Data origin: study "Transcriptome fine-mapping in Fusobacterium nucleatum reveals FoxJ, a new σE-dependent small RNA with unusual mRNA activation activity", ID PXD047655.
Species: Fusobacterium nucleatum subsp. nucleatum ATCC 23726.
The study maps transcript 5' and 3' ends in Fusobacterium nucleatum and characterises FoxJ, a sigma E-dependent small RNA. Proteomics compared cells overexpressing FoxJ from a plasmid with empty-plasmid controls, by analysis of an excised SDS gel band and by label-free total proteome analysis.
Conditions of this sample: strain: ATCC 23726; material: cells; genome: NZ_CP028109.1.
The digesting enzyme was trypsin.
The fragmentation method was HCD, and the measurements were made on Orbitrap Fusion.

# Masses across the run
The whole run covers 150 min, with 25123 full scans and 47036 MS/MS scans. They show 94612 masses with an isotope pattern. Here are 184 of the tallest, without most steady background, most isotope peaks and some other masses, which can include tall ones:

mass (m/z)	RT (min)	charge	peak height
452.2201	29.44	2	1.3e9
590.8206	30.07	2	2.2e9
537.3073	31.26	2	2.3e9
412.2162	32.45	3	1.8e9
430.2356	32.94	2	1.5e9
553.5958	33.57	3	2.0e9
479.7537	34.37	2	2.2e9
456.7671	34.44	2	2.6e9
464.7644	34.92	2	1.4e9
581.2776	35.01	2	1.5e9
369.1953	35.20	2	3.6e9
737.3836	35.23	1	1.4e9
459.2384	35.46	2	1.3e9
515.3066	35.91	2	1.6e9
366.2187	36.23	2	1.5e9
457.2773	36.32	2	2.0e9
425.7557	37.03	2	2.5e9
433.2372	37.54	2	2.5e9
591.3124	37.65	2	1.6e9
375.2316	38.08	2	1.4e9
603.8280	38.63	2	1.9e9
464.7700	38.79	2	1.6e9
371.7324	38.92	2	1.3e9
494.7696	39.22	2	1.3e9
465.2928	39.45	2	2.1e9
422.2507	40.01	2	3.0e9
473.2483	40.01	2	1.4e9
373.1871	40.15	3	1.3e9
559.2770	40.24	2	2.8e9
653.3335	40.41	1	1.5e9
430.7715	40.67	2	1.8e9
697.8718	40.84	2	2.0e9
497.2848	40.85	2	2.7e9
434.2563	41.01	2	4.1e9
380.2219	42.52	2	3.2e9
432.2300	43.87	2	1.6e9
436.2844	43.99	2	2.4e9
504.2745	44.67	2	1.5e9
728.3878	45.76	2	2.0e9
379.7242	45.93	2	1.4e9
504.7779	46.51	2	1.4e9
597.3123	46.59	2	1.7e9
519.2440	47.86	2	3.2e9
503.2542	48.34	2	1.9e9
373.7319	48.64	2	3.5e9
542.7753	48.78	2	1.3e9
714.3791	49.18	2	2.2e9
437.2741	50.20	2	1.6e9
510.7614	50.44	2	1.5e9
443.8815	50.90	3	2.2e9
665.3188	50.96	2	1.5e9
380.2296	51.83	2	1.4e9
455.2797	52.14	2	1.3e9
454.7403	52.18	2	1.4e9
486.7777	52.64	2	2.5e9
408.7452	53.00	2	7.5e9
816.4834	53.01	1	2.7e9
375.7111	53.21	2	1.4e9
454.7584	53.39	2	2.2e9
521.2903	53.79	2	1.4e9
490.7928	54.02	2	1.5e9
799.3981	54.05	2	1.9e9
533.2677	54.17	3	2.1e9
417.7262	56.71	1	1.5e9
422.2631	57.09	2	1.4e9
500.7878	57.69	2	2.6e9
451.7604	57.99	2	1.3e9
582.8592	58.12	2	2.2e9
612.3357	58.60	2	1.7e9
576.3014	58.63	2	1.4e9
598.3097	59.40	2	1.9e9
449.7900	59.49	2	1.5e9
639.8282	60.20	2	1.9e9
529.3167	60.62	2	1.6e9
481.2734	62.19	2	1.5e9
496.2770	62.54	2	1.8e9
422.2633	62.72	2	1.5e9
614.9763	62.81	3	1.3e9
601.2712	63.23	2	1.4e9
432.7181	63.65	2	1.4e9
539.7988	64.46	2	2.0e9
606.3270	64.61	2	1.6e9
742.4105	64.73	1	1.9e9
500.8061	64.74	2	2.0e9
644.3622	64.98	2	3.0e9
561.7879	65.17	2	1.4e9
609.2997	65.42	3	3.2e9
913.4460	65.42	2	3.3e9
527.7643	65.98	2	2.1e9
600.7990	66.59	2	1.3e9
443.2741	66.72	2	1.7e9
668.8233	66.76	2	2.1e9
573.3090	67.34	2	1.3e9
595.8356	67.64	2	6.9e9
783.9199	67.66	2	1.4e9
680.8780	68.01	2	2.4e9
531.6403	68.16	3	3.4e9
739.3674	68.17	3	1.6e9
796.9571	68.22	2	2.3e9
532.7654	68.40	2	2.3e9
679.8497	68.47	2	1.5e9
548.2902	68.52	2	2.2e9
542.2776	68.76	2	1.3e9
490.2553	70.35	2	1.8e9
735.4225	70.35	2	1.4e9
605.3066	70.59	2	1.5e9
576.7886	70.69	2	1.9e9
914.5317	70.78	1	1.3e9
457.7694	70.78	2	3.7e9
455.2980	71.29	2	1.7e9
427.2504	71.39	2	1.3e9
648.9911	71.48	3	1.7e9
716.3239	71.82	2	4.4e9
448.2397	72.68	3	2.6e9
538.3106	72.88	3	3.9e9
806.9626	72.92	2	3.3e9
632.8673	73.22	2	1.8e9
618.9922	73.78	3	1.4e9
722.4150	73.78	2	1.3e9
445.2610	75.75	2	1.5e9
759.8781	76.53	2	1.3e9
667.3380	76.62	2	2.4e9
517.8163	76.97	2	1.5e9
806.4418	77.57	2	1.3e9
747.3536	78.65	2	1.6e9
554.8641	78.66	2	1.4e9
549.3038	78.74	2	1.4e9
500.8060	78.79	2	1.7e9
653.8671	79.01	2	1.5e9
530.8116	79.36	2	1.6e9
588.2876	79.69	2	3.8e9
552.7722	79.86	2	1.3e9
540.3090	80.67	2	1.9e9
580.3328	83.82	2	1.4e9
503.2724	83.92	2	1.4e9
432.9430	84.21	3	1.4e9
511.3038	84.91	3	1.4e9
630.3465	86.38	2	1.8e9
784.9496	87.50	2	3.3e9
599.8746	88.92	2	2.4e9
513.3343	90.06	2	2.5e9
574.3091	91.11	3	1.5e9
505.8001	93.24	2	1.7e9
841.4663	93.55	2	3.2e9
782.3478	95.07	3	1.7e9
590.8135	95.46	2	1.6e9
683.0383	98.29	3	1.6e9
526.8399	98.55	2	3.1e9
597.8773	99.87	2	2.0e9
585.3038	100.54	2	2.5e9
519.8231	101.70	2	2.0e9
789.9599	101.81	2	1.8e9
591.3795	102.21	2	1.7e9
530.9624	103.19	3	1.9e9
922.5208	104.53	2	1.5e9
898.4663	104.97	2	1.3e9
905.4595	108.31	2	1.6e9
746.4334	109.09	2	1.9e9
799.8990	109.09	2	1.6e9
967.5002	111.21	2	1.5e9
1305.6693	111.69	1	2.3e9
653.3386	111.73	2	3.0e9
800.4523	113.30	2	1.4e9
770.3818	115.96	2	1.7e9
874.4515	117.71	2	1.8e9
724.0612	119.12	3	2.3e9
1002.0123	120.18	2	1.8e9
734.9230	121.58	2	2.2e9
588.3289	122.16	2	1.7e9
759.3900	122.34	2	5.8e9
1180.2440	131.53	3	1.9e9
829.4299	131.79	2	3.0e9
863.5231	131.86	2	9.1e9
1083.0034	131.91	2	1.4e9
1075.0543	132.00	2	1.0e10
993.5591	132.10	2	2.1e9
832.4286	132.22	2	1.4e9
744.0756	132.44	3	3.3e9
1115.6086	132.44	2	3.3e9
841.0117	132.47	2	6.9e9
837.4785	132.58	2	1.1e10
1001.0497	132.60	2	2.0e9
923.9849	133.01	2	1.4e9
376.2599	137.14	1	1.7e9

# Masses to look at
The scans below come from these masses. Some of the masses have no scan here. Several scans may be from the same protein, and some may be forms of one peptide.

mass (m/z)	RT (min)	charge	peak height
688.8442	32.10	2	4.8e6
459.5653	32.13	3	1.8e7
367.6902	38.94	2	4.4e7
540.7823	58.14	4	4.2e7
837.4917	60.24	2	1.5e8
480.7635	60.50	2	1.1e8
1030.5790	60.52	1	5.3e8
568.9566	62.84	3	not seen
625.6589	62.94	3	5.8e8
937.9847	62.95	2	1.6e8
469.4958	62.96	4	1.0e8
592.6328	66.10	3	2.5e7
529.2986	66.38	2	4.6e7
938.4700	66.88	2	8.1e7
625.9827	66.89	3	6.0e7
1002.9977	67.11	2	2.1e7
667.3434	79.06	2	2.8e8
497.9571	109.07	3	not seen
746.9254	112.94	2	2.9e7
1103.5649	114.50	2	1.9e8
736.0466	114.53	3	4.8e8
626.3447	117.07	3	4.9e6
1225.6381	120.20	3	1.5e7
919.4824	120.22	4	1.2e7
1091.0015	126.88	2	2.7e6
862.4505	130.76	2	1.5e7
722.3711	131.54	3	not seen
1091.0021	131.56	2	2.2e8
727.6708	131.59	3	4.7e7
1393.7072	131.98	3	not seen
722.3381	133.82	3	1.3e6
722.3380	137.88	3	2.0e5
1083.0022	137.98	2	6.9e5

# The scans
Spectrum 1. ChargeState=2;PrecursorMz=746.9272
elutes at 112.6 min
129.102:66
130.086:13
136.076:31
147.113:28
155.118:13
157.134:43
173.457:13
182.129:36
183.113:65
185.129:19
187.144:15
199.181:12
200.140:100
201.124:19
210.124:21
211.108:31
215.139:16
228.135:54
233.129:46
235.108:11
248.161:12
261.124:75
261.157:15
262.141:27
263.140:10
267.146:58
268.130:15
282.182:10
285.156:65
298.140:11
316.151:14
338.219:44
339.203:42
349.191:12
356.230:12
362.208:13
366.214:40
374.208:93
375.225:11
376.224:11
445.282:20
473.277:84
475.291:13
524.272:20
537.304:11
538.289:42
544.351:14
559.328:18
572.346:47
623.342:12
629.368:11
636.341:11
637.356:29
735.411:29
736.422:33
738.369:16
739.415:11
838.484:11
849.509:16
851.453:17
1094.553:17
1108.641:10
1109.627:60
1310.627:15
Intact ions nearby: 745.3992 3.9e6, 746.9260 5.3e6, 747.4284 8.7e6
Proposed peptide: QVGVPYIVVYLN[Deamidated]K (0.98)
Protein: Elongation factor Tu (tuf, Q8R603)
Identified fragments: y1-H2O (129.102), y1-NH3 (130.086), Imm-Y (136.076), y1 (147.113), a2 (200.140), b2-H2O (210.124), b2-NH3 (211.108), b2 (228.135), y2 (262.141), b3-H2O (267.146), b3-NH3 (268.130), b3 (285.156), VVY internal (362.208), b4-H2O (366.214), PYI internal (374.208), y3 (375.225), YIV internal (376.224), VPYI internal (473.277), YIVV internal (475.291), y4 (538.289), PYIVV internal (572.346), y5 (637.356), PYIVVY internal (735.411), y6 (736.422), b7-H2O (739.415), b8-H2O (838.484), y7 (849.509), y9 (1109.627)

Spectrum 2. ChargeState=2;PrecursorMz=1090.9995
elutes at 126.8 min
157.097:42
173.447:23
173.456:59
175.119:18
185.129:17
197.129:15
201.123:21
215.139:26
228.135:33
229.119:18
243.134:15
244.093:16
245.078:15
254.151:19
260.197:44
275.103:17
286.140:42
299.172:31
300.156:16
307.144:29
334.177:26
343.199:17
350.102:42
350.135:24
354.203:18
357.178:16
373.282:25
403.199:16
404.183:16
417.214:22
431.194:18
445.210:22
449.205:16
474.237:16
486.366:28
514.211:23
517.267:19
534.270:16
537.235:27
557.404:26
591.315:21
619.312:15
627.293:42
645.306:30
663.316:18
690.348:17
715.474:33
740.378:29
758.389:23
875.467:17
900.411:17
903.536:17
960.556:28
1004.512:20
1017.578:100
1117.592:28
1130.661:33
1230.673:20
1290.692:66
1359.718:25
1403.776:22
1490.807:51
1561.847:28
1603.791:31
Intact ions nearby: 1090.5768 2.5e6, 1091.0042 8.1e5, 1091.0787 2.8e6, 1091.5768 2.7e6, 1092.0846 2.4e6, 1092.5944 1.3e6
Proposed peptide: SDM[Oxidation]VEDEELLELVEMEVR (0.99)
Protein: Elongation factor Tu (tuf, Q8R603)
Identified fragments: y1 (175.119), b3 (350.102), y4 (534.270), y5-H2O (645.306), y5 (663.316), y7 (875.467), y8 (1004.512), y9 (1117.592), y10 (1230.673), y11 (1359.718), y13 (1603.791)
Probably mixed in: GVEYGLASLC[Carbamidomethyl]IGGGMGTALILK [z=2] - b2 (157.097), y2 (260.197), b3 (286.140), y3 (373.282), b4 (449.205), y4 (486.366), y5 (557.404), b6 (619.312), b7 (690.348), y7 (715.474), y9 (903.536), y10 (960.556), y11 (1017.578), y12 (1130.661), y13 (1290.692), y14 (1403.776), y15 (1490.807), y16 (1561.847)

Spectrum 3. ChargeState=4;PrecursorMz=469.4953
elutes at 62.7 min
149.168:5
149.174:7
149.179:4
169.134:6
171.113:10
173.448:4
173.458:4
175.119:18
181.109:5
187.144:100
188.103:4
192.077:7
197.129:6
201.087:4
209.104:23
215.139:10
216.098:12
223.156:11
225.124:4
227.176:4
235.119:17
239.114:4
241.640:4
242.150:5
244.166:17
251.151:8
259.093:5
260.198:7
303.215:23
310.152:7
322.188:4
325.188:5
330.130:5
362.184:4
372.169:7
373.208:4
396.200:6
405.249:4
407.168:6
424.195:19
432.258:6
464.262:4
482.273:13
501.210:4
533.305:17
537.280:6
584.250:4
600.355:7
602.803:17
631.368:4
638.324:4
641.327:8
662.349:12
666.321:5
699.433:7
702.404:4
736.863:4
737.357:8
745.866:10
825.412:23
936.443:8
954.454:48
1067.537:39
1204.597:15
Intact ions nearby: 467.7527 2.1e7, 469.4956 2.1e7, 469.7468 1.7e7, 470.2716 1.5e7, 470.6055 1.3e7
Proposed peptide: GITINTAHIEYETEKR (0.99)
Protein: Elongation factor Tu (tuf, Q8R603)
Identified fragments: b2 (171.113), y1 (175.119), AH-CO internal (181.109), IT-CO internal (187.144), NT-CO internal (188.103), IT-H2O internal (197.129), AH internal (209.104), IT internal (215.139), NT internal (216.098), HI-CO internal (223.156), a3 (244.166), HI internal (251.151), y2 (303.215), TAH internal (310.152), AHI internal (322.188), NTAH internal (424.195), y3 (432.258), y4 (533.305), y9 2+ (602.803), y10 2+ (638.324), y5 (662.349), y12-H2O 2+ (736.863), y12-NH3 2+ (737.357), y12 2+ (745.866), y6 (825.412), y7-H2O (936.443), y7 (954.454), y8 (1067.537), y9 (1204.597)

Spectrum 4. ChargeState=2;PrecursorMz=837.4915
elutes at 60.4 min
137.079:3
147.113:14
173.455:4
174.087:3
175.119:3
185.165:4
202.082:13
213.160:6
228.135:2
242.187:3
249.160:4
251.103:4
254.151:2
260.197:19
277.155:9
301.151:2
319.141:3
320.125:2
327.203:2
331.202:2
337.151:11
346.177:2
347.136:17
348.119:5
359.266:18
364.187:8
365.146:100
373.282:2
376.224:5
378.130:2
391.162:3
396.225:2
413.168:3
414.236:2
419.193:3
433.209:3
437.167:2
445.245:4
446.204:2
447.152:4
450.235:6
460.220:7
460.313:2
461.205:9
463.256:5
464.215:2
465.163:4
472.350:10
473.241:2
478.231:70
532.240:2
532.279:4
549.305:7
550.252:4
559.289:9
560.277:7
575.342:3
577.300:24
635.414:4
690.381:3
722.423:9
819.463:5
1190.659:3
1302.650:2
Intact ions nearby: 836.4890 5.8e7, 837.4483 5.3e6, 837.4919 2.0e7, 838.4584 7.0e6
Proposed peptide: unknown

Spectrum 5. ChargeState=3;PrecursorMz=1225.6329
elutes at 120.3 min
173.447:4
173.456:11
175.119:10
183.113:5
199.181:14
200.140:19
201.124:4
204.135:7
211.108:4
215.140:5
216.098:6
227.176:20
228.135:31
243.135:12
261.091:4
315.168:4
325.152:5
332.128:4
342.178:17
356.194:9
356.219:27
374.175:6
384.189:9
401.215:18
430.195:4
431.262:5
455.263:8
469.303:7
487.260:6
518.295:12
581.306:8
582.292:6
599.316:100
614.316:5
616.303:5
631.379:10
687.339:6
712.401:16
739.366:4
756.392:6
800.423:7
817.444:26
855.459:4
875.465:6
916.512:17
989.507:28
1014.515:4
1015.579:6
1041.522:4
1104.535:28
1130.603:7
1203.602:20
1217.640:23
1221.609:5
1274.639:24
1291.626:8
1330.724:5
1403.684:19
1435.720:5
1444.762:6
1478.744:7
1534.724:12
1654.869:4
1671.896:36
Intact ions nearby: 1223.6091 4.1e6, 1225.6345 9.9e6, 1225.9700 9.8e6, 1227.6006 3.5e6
Proposed peptide: GSALGALNGEEKWVEKILELMEAVDNYIPTPER via the M+3 peak (0.75) or GSALGALN[Deamidated]GEEKWVEKILELMEAVDNYIPTPER via the M+2 peak (0.10)
A deamidated peptide is hard to tell from a heavier isotope of the unmodified one.
Protein: a variant or close relative of Elongation factor Tu (tuf, Q8R603)
Identified fragments, taking the likeliest candidate: y1 (175.119), IL-CO internal (199.181), LN-CO internal (200.140), LE-CO internal (215.140), b3 (216.098), IL internal (227.176), LN internal (228.135), LE internal (243.135), ME internal (261.091), MEA internal (332.128), GALN internal (356.194), ILE internal (356.219), ELM internal (374.175), y3-NH3 (384.189), y3 (401.215), ILEL internal (469.303), LELM internal (487.260), y5-H2O (581.306), y5-NH3 (582.292), y5 (599.316), y6 (712.401), y7 (875.465), y8 (989.507), y9 (1104.535), y10 (1203.602), y11 (1274.639), y12 (1403.684), y13 (1534.724)

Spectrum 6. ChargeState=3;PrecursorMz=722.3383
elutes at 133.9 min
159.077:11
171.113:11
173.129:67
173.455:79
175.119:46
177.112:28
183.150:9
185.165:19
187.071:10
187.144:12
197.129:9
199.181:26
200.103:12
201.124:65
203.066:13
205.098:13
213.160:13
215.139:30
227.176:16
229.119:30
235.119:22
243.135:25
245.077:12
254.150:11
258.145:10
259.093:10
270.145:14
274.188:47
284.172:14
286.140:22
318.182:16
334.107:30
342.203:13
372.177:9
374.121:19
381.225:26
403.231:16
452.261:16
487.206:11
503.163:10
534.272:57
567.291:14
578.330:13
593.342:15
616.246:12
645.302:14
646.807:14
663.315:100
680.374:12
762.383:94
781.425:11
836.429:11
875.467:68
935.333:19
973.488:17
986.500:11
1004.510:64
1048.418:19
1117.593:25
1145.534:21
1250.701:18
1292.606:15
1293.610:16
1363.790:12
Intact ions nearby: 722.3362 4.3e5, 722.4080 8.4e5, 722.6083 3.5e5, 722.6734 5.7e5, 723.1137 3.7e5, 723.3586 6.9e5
Against scan 2, the neutral mass is about 15.99 Da lighter. Recurring here: that scan's y1, y4, y5, y7, y8 and y9. Shifted by that mass: scan 2's b3 to 334.107.
Proposed peptide: SDMVEDEELLELVEMEVR (0.99)
Protein: Elongation factor Tu (tuf, Q8R603)
Identified fragments: y1 (175.119), LV-CO internal (185.165), LL-CO internal (199.181), VE-CO internal (201.124), b2 (203.066), LV internal (213.160), EL-CO internal (215.139), LL internal (227.176), VE internal (229.119), EL internal (243.135), ED internal (245.077), EE internal (259.093), y2 (274.188), b3 (334.107), ELV internal (342.203), EEL internal (372.177), EDE internal (374.121), y3 (403.231), DEEL internal (487.206), EDEE internal (503.163), y4 (534.272), y5-H2O (645.302), y5 (663.315), y6 (762.383), y7 (875.467), b8 (935.333), y8-H2O (986.500), y8 (1004.510), b9 (1048.418), y9 (1117.593)

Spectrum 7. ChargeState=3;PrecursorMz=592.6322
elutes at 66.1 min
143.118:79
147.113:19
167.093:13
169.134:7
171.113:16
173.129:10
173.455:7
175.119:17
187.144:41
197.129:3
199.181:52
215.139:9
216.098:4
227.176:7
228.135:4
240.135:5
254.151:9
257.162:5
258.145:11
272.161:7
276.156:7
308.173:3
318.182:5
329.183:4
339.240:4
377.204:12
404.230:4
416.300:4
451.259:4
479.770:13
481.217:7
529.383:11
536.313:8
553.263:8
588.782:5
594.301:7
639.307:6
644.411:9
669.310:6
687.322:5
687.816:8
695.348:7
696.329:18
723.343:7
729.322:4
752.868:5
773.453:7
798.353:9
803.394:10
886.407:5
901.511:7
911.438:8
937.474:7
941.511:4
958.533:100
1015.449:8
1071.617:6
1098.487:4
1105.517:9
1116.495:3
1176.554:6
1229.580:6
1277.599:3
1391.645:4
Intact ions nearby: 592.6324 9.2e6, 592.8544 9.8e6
Against scan 3, the neutral mass is about 99.08 Da lighter. Recurring here: that scan's b2. Moved by the same mass, divided by the ion's charge: scan 3's y9 to 1105.517 (y8 here), y9 2+ to 553.263 (y8 2+ here), y10 2+ to 588.782 (y9 2+ here), y12 2+ to 696.329 (y11 2+ here).
Proposed peptide: GITINTAH[Carbamidomethyl]IEYETEK (0.90)
Protein: Elongation factor Tu (tuf, Q8R603)
Identified fragments: a2 (143.118), y1 (147.113), b2 (171.113), b3-H2O (254.151), y2-H2O (258.145), b3 (272.161), y2 (276.156), TIN internal (329.183), y3 (377.204), NTAH[Carbamidomethyl] internal (481.217), y8 2+ (553.263), y9 2+ (588.782), y10 2+ (639.307), y5 (669.310), y11-H2O 2+ (687.322), y11-NH3 2+ (687.816), y11 2+ (696.329), y12 2+ (752.868), y6 (798.353), y13 2+ (803.394), y7 (911.438), y8 (1105.517), y9 (1176.554), y10 (1277.599), y11 (1391.645)

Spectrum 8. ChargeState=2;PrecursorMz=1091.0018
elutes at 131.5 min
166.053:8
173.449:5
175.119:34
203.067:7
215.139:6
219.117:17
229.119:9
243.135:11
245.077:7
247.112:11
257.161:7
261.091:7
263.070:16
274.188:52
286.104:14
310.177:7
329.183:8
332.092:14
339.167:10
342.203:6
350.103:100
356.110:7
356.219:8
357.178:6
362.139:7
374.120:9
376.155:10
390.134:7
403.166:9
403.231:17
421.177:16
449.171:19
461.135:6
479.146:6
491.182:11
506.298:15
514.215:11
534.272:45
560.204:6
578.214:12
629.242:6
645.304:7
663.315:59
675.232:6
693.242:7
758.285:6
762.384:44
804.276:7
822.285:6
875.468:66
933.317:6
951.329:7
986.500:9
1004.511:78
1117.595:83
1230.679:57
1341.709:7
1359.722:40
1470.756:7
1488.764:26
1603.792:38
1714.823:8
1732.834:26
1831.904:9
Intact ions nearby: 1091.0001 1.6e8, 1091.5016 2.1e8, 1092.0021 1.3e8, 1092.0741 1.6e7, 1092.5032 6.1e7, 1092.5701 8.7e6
Same precursor as scan 2, but 5 min later. The peaks in common include scan 2's y4, y5, y7, y8, y9, y10, y11 and y13.
Proposed peptide: SDM[Oxidation]VEDEELLELVEMEVR (0.99)
Protein: Elongation factor Tu (tuf, Q8R603)
Identified fragments: y1 (175.119), b2 (203.067), EL-CO internal (215.139), M[Oxidation]V-CO internal (219.117), VE internal (229.119), EL internal (243.135), ED internal (245.077), M[Oxidation]V internal (247.112), y2-NH3 (257.161), EM internal (261.091), DM[Oxidation] internal (263.070), y2 (274.188), b3-CH4SO (286.104), b3-H2O (332.092), ELV internal (342.203), b3 (350.103), EDE-H2O internal (356.110), ELL internal (356.219), DM[Oxidation]V internal (362.139), EDE internal (374.120), M[Oxidation]VE internal (376.155), EME internal (390.134), y3 (403.231), a4 (421.177), b4 (449.171), DM[Oxidation]VE internal (491.182), b5-CH4SO (514.215), y4 (534.272), b5-H2O (560.204), b5 (578.214), b6-CH4SO (629.242), y5-H2O (645.304), y5 (663.315), b6-H2O (675.232), b6 (693.242), b7-CH4SO (758.285), y6 (762.384), b7-H2O (804.276), b7 (822.285), y7 (875.468), b8-H2O (933.317), b8 (951.329), y8-H2O (986.500), y8 (1004.511), y9 (1117.595), y10 (1230.679), y11-H2O (1341.709), y11 (1359.722), y12-H2O (1470.756), y12 (1488.764), y13 (1603.792), y14-H2O (1714.823), y14 (1732.834), y15 (1831.904)

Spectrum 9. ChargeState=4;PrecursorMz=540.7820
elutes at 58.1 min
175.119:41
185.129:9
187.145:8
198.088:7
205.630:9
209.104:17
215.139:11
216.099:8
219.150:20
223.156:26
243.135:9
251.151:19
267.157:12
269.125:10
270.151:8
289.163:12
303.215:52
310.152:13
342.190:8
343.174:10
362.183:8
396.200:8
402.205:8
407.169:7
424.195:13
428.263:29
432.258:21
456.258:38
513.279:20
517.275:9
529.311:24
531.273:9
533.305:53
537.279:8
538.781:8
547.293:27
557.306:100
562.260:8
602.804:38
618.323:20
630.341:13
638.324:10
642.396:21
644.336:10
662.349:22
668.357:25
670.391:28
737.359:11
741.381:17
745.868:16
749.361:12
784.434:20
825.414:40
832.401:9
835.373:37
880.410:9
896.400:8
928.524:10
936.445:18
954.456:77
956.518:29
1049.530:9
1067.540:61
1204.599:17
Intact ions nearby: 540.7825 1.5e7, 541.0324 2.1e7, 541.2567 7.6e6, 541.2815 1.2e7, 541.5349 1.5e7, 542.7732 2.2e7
Compared with scan 3, the neutral mass is about 285.15 Da heavier. Recurring here: that scan's y5, y6, y7, y8, y9, y9 2+, y10 2+ and y12 2+. Shifted by that mass: that scan's b2 to 456.258 (b4 here).
Proposed peptide: ERGITINTAHIEYETEKR (0.99)
Protein: Elongation factor Tu (tuf, Q8R603)
Identified fragments: y1 (175.119), IT-CO internal (187.145), NT-H2O internal (198.088), AH internal (209.104), IT internal (215.139), NT internal (216.099), HI-CO internal (223.156), IE internal (243.135), HI internal (251.151), y4 2+ (267.157), b2-NH3 (269.125), b5-H2O 2+ (270.151), y2 (303.215), TAH internal (310.152), b3 (343.174), y9 3+ (402.205), NTAH internal (424.195), a4 (428.263), y3 (432.258), b4 (456.258), a5 (529.311), y4 (533.305), b10-NH3 2+ (538.781), b10 2+ (547.293), b5 (557.306), y9 2+ (602.804), y10 2+ (638.324), a6 (642.396), y5-H2O (644.336), y5 (662.349), b12 2+ (668.357), b6 (670.391), y12-NH3 2+ (737.359), b13-NH3 2+ (741.381), y12 2+ (745.868), b7 (784.434), y6 (825.414), a9 (928.524), y7-H2O (936.445), y7 (954.456), b9 (956.518), y8-H2O (1049.530), y8 (1067.540), y9 (1204.599)

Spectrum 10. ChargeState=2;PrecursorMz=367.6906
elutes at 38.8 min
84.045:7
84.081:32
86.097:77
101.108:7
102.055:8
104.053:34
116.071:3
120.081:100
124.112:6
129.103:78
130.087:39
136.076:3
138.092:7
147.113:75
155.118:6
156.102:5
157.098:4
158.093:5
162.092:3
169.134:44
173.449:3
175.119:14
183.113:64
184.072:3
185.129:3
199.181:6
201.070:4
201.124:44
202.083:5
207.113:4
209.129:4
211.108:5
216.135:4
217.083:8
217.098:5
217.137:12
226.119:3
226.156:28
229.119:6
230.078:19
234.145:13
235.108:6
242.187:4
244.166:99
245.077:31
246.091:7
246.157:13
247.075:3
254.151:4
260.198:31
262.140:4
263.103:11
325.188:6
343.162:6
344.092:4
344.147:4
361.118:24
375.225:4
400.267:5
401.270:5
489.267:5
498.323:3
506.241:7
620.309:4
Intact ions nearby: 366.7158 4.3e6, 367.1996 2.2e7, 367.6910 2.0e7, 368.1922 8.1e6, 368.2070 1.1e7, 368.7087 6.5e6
Proposed peptide: no confident match

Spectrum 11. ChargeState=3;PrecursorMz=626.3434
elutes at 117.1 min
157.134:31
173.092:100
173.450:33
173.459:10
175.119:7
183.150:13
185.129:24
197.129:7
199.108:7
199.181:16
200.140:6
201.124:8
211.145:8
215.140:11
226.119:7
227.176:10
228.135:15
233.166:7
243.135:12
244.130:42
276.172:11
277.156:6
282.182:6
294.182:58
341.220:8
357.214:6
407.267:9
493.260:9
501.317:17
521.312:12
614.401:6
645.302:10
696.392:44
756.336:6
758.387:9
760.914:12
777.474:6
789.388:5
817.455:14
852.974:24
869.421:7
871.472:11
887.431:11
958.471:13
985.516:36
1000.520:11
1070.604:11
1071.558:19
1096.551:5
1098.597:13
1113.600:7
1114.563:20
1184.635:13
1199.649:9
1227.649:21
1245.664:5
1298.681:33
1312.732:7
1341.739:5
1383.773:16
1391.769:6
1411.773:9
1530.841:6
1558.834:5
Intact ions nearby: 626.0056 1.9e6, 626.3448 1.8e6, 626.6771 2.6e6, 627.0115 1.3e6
Proposed peptide: TAALEPDRFEILNIFK (0.90)
Protein: Uncharacterized protein (HMPREF0397_1016, D5RCT1)
Identified fragments: b2 (173.092), b3-H2O (226.119), b3 (244.130), y2-H2O (276.172), y2-NH3 (277.156), y2 (294.182), ILN internal (341.220), b4 (357.214), y3 (407.267), y4 (521.312), PDRFE internal (645.302), y11 2+ (696.392), PDRFEI internal (758.387), y12 2+ (760.914), y13 2+ (817.455), y14 2+ (852.974), y11 (1391.769)

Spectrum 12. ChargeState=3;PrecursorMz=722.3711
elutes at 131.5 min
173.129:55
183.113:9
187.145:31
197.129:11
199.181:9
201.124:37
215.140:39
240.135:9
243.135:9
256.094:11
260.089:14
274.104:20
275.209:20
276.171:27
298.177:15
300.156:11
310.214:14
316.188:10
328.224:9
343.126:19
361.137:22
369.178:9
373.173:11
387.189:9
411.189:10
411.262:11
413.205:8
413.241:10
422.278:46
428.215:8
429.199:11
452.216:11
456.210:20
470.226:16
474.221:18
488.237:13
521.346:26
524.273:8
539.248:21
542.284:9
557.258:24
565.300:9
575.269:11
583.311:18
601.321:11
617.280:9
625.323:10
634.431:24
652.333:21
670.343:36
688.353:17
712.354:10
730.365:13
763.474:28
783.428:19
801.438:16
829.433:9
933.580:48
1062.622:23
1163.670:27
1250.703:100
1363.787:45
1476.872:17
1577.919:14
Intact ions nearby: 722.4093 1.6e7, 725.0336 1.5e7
Proposed peptide: unknown

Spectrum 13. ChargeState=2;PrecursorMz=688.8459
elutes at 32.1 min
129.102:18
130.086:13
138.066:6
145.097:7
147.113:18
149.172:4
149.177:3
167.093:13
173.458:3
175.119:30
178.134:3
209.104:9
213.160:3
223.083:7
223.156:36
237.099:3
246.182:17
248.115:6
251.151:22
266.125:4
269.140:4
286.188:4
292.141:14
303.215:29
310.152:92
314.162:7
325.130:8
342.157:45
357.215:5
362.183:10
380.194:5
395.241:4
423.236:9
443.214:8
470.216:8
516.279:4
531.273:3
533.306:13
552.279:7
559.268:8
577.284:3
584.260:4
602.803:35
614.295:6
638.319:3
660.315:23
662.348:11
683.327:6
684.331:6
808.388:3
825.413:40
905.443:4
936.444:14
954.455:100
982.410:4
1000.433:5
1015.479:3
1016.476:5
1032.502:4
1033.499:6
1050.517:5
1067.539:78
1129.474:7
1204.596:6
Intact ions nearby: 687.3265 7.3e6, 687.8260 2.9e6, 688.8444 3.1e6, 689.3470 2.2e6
Compared with scan 3, this peptide measures about 498.27 Da lighter. Shared peaks include that scan's y4, y5, y6, y7, y8, y9, y9 2+ and y10 2+.
Proposed peptide: TAHIEYETEKR (0.99)
Protein: Elongation factor Tu (tuf, Q8R603)
Identified fragments: a2 (145.097), y1 (175.119), AH internal (209.104), HI-CO internal (223.156), HI internal (251.151), y2-NH3 (286.188), b3-H2O (292.141), y2 (303.215), b3 (310.152), HIE-H2O internal (362.183), HIE internal (380.194), a4 (395.241), b4 (423.236), y4-NH3 (516.279), y4 (533.306), b5 (552.279), y9 2+ (602.803), y10 2+ (638.319), y5 (662.348), y6-NH3 (808.388), y6 (825.413), y7-H2O (936.444), y7 (954.455), y8-NH3 (1050.517), y8 (1067.539), y9 (1204.596)

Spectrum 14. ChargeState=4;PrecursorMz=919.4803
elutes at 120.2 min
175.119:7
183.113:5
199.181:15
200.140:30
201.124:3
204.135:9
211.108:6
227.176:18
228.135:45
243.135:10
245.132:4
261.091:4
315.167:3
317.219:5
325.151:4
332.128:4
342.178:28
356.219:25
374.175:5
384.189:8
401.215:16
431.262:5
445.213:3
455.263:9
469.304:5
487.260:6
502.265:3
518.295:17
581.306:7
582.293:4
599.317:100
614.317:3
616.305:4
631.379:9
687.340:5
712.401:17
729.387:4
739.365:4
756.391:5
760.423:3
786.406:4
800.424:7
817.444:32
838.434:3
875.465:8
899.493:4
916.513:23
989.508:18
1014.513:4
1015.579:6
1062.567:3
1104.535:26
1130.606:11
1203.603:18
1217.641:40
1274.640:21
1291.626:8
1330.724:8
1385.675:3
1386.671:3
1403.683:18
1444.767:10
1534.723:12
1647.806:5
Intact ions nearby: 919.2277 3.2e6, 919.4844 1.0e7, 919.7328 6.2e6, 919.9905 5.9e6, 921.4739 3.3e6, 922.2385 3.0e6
Proposed peptide: GSALGALNGEEKWVEKILELMEAVDNYIPTPER via the M+3 peak (0.70) or GSALGALN[Deamidated]GEEKWVEKILELMEAVDNYIPTPER via the M+2 peak (0.20)
A deamidated peptide is hard to tell from a heavier isotope of the unmodified one.
Protein: a variant or close relative of Elongation factor Tu (tuf, Q8R603)
Identified fragments, taking the likeliest candidate: y1 (175.119), MEA internal (332.128), ILE internal (356.219), ELM internal (374.175), y3-NH3 (384.189), y3 (401.215), LMEA internal (445.213), ILEL internal (469.304), LELM internal (487.260), y4 (502.265), y5-H2O (581.306), y5-NH3 (582.293), y5 (599.317), y6 (712.401), y7 (875.465), y8 (989.508), y9 (1104.535), y10 (1203.603), y11 (1274.640), y12-H2O (1385.675), y12-H2O M+1 (1386.671), y12 (1403.683), y13 (1534.723), y14 (1647.806)

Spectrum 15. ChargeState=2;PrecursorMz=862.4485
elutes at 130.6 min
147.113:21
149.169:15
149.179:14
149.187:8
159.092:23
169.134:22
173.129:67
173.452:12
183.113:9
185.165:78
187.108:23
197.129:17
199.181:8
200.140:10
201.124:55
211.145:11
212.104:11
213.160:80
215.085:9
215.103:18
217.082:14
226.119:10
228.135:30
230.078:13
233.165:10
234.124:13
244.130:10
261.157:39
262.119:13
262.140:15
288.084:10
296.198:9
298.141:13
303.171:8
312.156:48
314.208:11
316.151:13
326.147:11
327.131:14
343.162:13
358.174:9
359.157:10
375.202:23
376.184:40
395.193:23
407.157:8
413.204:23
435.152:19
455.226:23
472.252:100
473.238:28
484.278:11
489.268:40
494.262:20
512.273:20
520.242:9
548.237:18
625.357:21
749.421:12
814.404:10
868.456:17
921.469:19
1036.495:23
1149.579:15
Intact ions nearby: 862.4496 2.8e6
Proposed peptide: SLLNFIDGDFILNDK (0.70) or SLINFIDGDFILNDK (0.30)
I/L variants: identical fragment masses.
Protein: Metallo-beta-lactamase domain protein (HMPREF0397_1576, D5REE1)
Identified fragments, taking the likeliest candidate: y1 (147.113), a2 (173.129), b2-H2O (183.113), b2 (201.124), y2-H2O (244.130), y2 (262.140), DGD internal (288.084), b3-H2O (296.198), b3 (314.208), LND internal (343.162), y3-H2O (358.174), y3-NH3 (359.157), LNF internal (375.202), y3 (376.184), DGDF internal (435.152), y4 (489.268), y6 (749.421), y8 (921.469), y9 (1036.495), y10 (1149.579)

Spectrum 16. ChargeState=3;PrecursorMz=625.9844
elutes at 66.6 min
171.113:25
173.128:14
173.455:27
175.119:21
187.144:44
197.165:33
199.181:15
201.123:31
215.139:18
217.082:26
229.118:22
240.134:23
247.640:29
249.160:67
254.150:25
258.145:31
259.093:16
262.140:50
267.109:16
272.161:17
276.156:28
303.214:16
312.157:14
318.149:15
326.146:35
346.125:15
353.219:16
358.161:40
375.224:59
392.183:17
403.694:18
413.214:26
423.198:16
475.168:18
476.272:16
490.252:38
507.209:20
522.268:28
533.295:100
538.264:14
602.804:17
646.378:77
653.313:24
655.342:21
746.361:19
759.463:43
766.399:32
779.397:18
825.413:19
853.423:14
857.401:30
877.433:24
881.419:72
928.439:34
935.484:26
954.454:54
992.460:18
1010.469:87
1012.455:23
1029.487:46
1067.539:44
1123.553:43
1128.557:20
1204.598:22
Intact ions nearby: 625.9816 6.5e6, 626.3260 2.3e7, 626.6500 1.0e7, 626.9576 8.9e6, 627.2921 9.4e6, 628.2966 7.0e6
Against scan 3, the neutral mass is about 0.98 Da heavier. The peaks in common include that scan's b2, y1, y2, y6, y7, y8, y9 and y9 2+. Shifted by that mass, divided by the ion's charge: scan 3's y12 2+ to 746.361.
Proposed peptide: GITIN[Deamidated]TAHIEYETEKR (0.95)
Protein: Elongation factor Tu (tuf, Q8R603)
Identified fragments: b2 (171.113), y1 (175.119), b3-H2O (254.150), b3 (272.161), y2 (303.214), y6 2+ (413.214), y9 2+ (602.804), y12 2+ (746.361), y6 (825.413), y14 2+ (853.423), y7 (954.454), y8 (1067.539), y9 (1204.598)

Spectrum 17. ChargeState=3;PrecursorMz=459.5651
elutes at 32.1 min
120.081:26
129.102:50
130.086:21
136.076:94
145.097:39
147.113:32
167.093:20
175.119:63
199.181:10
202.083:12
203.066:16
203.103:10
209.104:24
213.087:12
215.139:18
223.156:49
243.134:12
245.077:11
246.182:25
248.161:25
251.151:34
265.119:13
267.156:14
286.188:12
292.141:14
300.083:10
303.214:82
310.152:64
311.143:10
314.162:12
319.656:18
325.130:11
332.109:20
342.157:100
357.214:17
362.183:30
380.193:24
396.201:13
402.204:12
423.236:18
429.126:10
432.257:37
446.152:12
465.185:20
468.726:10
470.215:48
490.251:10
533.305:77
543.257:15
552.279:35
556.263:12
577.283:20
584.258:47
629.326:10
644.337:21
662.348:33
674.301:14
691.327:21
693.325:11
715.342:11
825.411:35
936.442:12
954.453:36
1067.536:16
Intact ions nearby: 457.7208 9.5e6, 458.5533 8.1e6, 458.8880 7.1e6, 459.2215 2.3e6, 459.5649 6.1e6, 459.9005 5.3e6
The same neutral mass as scan 13, in a different charge state and at about the same time. The peaks in common include that scan's b5, y1, y2, y4, y5, y6, y7 and y8.
Proposed peptide: TAHIEYETEKR (0.99)
Protein: Elongation factor Tu (tuf, Q8R603)
Identified fragments: Imm-Y (136.076), a2 (145.097), y1 (175.119), AH internal (209.104), IE-CO internal (215.139), HI-CO internal (223.156), IE internal (243.134), HI internal (251.151), y4 2+ (267.156), y2-NH3 (286.188), b3-H2O (292.141), y2 (303.214), b3 (310.152), HIE-H2O internal (362.183), HIE internal (380.193), y9 3+ (402.204), b4 (423.236), y3 (432.257), y7-H2O 2+ (468.726), y4 (533.305), HIEY internal (543.257), b5 (552.279), y5-H2O (644.337), y5 (662.348), b6 (715.342), y6 (825.411), y7-H2O (936.442), y7 (954.453), y8 (1067.536)

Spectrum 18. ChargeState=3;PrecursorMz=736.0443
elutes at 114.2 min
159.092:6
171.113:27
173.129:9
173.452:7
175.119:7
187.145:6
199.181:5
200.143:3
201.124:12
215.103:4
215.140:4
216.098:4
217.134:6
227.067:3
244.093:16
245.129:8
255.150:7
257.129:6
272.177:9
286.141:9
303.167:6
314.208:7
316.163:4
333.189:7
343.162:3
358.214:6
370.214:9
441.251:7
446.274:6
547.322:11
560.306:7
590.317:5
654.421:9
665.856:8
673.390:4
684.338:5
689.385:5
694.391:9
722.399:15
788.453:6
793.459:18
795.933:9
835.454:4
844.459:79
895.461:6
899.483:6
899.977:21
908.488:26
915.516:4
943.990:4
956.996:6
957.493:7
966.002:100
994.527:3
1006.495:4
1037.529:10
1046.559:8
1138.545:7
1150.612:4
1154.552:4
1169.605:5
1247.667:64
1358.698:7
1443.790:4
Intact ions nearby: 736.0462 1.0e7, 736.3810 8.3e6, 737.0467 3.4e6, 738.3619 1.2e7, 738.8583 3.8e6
Proposed peptide: [Carbamyl]-AIDQPFLMPIEDVFTITGR (0.85) or something else (0.15)
Protein: a variant or close relative of Elongation factor Tu (tuf, Q8R603)
Identified fragments: y1 (175.119), y3-NH3 (316.163), y3 (333.189), b3 (343.162), PFL internal (358.214), y4 (446.274), y5 (547.322), y6 (694.391), y7 (793.459), y8 (908.488), y9 (1037.529), y10 (1150.612), b10 (1169.605), y11 (1247.667)

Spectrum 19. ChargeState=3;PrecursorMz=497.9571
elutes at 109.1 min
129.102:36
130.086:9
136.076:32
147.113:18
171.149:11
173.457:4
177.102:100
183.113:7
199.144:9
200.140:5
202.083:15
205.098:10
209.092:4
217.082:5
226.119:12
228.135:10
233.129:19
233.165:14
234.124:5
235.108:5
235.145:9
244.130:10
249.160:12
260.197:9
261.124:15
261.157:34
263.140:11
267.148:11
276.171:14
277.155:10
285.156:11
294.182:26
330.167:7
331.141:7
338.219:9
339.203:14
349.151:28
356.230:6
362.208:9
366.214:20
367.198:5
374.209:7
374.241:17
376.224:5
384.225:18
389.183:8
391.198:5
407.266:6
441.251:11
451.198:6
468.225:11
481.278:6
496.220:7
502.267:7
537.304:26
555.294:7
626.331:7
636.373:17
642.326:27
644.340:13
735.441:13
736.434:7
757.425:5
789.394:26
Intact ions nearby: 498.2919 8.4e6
Compared with scan 1, the neutral mass is about 0.99 Da lighter. The peaks in common include that scan's b2, b3 and y1. Shifted by that mass: scan 1's y2 to 261.157, y3 to 374.241, y4 to 537.304, y5 to 636.373, y6 to 735.441.
Proposed peptide: QVGVPYIVVYLNK (0.99)
Protein: Elongation factor Tu (tuf, Q8R603)
Identified fragments: y1-H2O (129.102), y1-NH3 (130.086), Imm-Y (136.076), y1 (147.113), a2 (200.140), b2 (228.135), y2-NH3 (244.130), y2 (261.157), b3-H2O (267.148), b3 (285.156), y3-H2O (356.230), VVY internal (362.208), b4-H2O (366.214), b4-NH3 (367.198), PYI internal (374.209), y3 (374.241), YIV internal (376.224), b4 (384.225), YLN internal (391.198), b5 (481.278), y4 (537.304), b6-H2O (626.331), y5 (636.373), b6 (644.340), y6 (735.441), b7 (757.425)
Probably mixed in: GFFSNFFK [z=2] - b2 (205.098), y2 (294.182), y3 (441.251), y4 (555.294), y5 (642.326), y6 (789.394)

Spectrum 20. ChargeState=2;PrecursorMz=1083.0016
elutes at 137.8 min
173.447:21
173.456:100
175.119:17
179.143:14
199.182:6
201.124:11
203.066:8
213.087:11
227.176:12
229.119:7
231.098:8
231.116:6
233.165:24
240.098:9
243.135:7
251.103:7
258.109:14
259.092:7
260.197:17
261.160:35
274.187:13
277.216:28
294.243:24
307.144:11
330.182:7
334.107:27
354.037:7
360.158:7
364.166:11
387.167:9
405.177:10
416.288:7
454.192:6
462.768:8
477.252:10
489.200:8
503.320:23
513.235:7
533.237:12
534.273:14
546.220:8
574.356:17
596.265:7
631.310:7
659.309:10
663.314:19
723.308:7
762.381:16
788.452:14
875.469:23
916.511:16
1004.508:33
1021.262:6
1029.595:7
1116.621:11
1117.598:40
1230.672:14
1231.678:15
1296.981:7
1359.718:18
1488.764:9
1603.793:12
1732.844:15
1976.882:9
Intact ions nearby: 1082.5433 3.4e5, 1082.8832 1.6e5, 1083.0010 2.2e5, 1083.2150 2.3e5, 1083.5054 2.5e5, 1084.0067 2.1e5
The same neutral mass as scan 6, at another charge, but 4 min later. Shared peaks include scan 6's y1, y2, y4, y5, y6, y7, y8 and y9.
Proposed peptide: SDMVEDEELLELVEMEVR (0.99)
Protein: Elongation factor Tu (tuf, Q8R603)
Identified fragments: y1 (175.119), b2 (203.066), y2 (274.187), b3 (334.107), MVE internal (360.158), VEME internal (489.200), y4 (534.273), y5 (663.314), y6 (762.381), y7 (875.469), y8 (1004.508), y9 (1117.598), y10 (1230.672), y10 M+1 (1231.678), y11 (1359.718), y12 (1488.764), y13 (1603.793), y14 (1732.844)

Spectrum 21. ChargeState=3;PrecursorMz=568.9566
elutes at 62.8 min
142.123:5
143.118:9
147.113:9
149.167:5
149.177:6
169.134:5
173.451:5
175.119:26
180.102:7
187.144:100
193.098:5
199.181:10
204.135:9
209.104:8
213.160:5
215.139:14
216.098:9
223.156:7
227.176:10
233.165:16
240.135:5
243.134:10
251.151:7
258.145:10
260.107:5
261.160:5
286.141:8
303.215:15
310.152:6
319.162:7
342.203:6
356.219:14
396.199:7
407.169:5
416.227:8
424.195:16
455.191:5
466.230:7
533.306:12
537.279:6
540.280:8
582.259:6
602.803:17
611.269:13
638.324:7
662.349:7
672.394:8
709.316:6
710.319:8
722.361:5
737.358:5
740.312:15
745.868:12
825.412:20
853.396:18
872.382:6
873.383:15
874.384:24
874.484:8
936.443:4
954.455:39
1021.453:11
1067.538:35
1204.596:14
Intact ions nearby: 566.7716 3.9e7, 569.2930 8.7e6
Against scan 3, this peptide measures about 170.10 Da lighter. The peaks in common include scan 3's y4, y5, y6, y7, y8, y9, y9 2+ and y12 2+.
Proposed peptide: TINTAHIEYETEKR (0.99)
Protein: Elongation factor Tu (tuf, Q8R603)
Identified fragments: y1 (175.119), a2 (187.144), AH internal (209.104), b2 (215.139), NT internal (216.098), HI-CO internal (223.156), EK-H2O internal (240.135), IE internal (243.134), HI internal (251.151), EK internal (258.145), y2 (303.215), TAH internal (310.152), NTAH internal (424.195), y4 (533.306), y9 2+ (602.803), b6 (638.324), y5 (662.349), y12-NH3 2+ (737.358), y12 2+ (745.868), y6 (825.412), y7-H2O (936.443), y7 (954.455), y8 (1067.538), y9 (1204.596)

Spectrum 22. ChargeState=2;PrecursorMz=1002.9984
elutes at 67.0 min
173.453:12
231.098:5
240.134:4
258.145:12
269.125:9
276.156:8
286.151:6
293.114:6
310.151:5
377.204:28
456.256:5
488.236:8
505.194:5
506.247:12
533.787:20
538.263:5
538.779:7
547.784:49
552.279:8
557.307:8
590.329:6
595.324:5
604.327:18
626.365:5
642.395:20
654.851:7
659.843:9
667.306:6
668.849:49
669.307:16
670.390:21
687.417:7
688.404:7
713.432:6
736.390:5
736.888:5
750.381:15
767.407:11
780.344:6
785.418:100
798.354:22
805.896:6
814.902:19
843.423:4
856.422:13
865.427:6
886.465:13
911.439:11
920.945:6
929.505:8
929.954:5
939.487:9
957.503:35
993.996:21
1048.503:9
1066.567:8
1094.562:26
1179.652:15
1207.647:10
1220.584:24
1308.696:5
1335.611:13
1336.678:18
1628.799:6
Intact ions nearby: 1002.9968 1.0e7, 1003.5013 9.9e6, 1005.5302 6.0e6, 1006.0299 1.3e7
Relative to scan 9, this peptide measures about 155.12 Da lighter. Recurring here: scan 9's b4, b5 and b6.
Proposed peptide: ERGITIN[Deamidated]TAHIEYETEK (0.99)
Protein: Elongation factor Tu (tuf, Q8R603)
Identified fragments: ET internal (231.098), y2-H2O (258.145), b2-NH3 (269.125), y2 (276.156), b2 (286.151), EY internal (293.114), TAH internal (310.151), y3 (377.204), b4 (456.256), y4-H2O (488.236), y4 (506.247), b10-H2O 2+ (538.779), b10 2+ (547.784), b5 (557.307), b11-H2O 2+ (595.324), b11 2+ (604.327), a6 (642.395), b12-H2O 2+ (659.843), b12 2+ (668.849), y5 (669.307), b6 (670.390), b13 2+ (750.381), b7-H2O (767.407), y6-H2O (780.344), b7 (785.418), y6 (798.354), b14-H2O 2+ (805.896), b14 2+ (814.902), b15-H2O 2+ (856.422), b15 2+ (865.427), b8 (886.465), y7 (911.439), b16-H2O 2+ (920.945), a9 (929.505), b16 2+ (929.954), b9-H2O (939.487), b9 (957.503), p-H2O 2+ (993.996), y8 (1048.503), a10 (1066.567), b10 (1094.562), a11 (1179.652), b11 (1207.647), y10 (1220.584), a12 (1308.696), y11 (1335.611), b12 (1336.678), b14 (1628.799)

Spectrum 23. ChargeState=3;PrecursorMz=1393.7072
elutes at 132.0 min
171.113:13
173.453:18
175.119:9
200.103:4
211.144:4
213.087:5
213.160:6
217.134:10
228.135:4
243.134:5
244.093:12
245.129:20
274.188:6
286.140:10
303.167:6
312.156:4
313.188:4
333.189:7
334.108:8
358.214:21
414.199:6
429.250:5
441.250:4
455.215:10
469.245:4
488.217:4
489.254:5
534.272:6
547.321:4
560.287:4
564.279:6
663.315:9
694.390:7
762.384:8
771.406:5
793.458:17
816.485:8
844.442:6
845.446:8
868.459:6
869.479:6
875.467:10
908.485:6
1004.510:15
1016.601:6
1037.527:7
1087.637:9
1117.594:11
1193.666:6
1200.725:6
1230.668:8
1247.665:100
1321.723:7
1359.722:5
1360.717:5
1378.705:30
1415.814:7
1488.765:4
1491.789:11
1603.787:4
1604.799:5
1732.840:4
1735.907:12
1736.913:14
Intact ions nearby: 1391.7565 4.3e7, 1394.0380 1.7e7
Proposed peptide: ILELM[Oxidation]EAVDNYIP[Oxidation]TPERAIDQPFLMPIEDVFTITGR (0.40) or ILELM[Oxidation]EAVDNYIPTP[Oxidation]ERAIDQPFLMPIEDVFTITGR (0.40) or something else (0.20)
The peaks do not settle the modification site.
Protein: a variant or close relative of Elongation factor Tu (tuf, Q8R603)
Identified fragments, taking the likeliest candidate: y1 (175.119), AVD internal (286.140), P[Oxidation]TP internal (312.156), y3 (333.189), PFL internal (358.214), y4-NH3 (429.250), PIED internal (455.215), DQPF internal (488.217), PFLM internal (489.254), y5 (547.321), y6 (694.390), y7 (793.458), y15 2+ (868.459), y8 (908.485), y9 (1037.527), y11 (1247.665), y12 (1378.705), y13 (1491.789), y15 (1735.907), y15 M+1 (1736.913)

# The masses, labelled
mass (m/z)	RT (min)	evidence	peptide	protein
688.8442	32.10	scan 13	TAHIEYETEKR	tuf
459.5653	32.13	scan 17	TAHIEYETEKR	tuf
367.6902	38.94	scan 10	not assigned	-
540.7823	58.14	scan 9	ERGITINTAHIEYETEKR	tuf
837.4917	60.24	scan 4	not assigned	-
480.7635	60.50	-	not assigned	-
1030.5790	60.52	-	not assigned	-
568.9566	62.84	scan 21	TINTAHIEYETEKR	tuf
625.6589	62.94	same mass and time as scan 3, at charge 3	GITINTAHIEYETEKR	tuf
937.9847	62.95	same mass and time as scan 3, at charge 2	GITINTAHIEYETEKR	tuf
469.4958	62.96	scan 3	GITINTAHIEYETEKR	tuf
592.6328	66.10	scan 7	GITINTAH[Carbamidomethyl]IEYETEK	tuf
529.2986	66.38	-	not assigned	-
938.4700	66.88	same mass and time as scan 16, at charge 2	GITIN[Deamidated]TAHIEYETEKR	tuf
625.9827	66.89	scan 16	GITIN[Deamidated]TAHIEYETEKR	tuf
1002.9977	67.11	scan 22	ERGITIN[Deamidated]TAHIEYETEK	tuf
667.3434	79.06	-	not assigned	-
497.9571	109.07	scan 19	QVGVPYIVVYLNK	tuf
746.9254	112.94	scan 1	QVGVPYIVVYLN[Deamidated]K	tuf
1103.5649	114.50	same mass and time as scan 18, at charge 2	[Carbamyl]-AIDQPFLMPIEDVFTITGR	a variant or close relative of tuf
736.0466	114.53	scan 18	[Carbamyl]-AIDQPFLMPIEDVFTITGR	a variant or close relative of tuf
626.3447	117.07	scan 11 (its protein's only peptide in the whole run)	TAALEPDRFEILNIFK	Uncharacterized protein (D5RCT1) (rests on one peptide)
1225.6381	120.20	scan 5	GSALGALNGEEKWVEKILELMEAVDNYIPTPER via the M+3 peak (uncertain)	a variant or close relative of tuf
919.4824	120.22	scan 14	GSALGALNGEEKWVEKILELMEAVDNYIPTPER via the M+3 peak (uncertain)	a variant or close relative of tuf
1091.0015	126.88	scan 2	SDM[Oxidation]VEDEELLELVEMEVR	tuf
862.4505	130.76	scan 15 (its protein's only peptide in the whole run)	SLLNFIDGDFILNDK (I or L uncertain)	Metallo-beta-lactamase domain protein (D5REE1) (rests on one peptide)
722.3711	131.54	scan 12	not assigned	-
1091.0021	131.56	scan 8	SDM[Oxidation]VEDEELLELVEMEVR	tuf
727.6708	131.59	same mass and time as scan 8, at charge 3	SDM[Oxidation]VEDEELLELVEMEVR	tuf
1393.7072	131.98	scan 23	ILELM[Oxidation]EAVDNYIP[Oxidation]TPERAIDQPFLMPIEDVFTITGR (site uncertain)	a variant or close relative of tuf
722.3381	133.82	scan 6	SDMVEDEELLELVEMEVR	tuf
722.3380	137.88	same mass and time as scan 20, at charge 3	SDMVEDEELLELVEMEVR	tuf
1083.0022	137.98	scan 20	SDMVEDEELLELVEMEVR	tuf

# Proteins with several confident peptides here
- Scans 1, 2, 3, 5, 6, 7, 8, 9, 13, 14, 16, 17, 18, 19, 20, 21, 22 and 23: 11 peptides of Elongation factor Tu (tuf, Q8R603) or of its close relatives.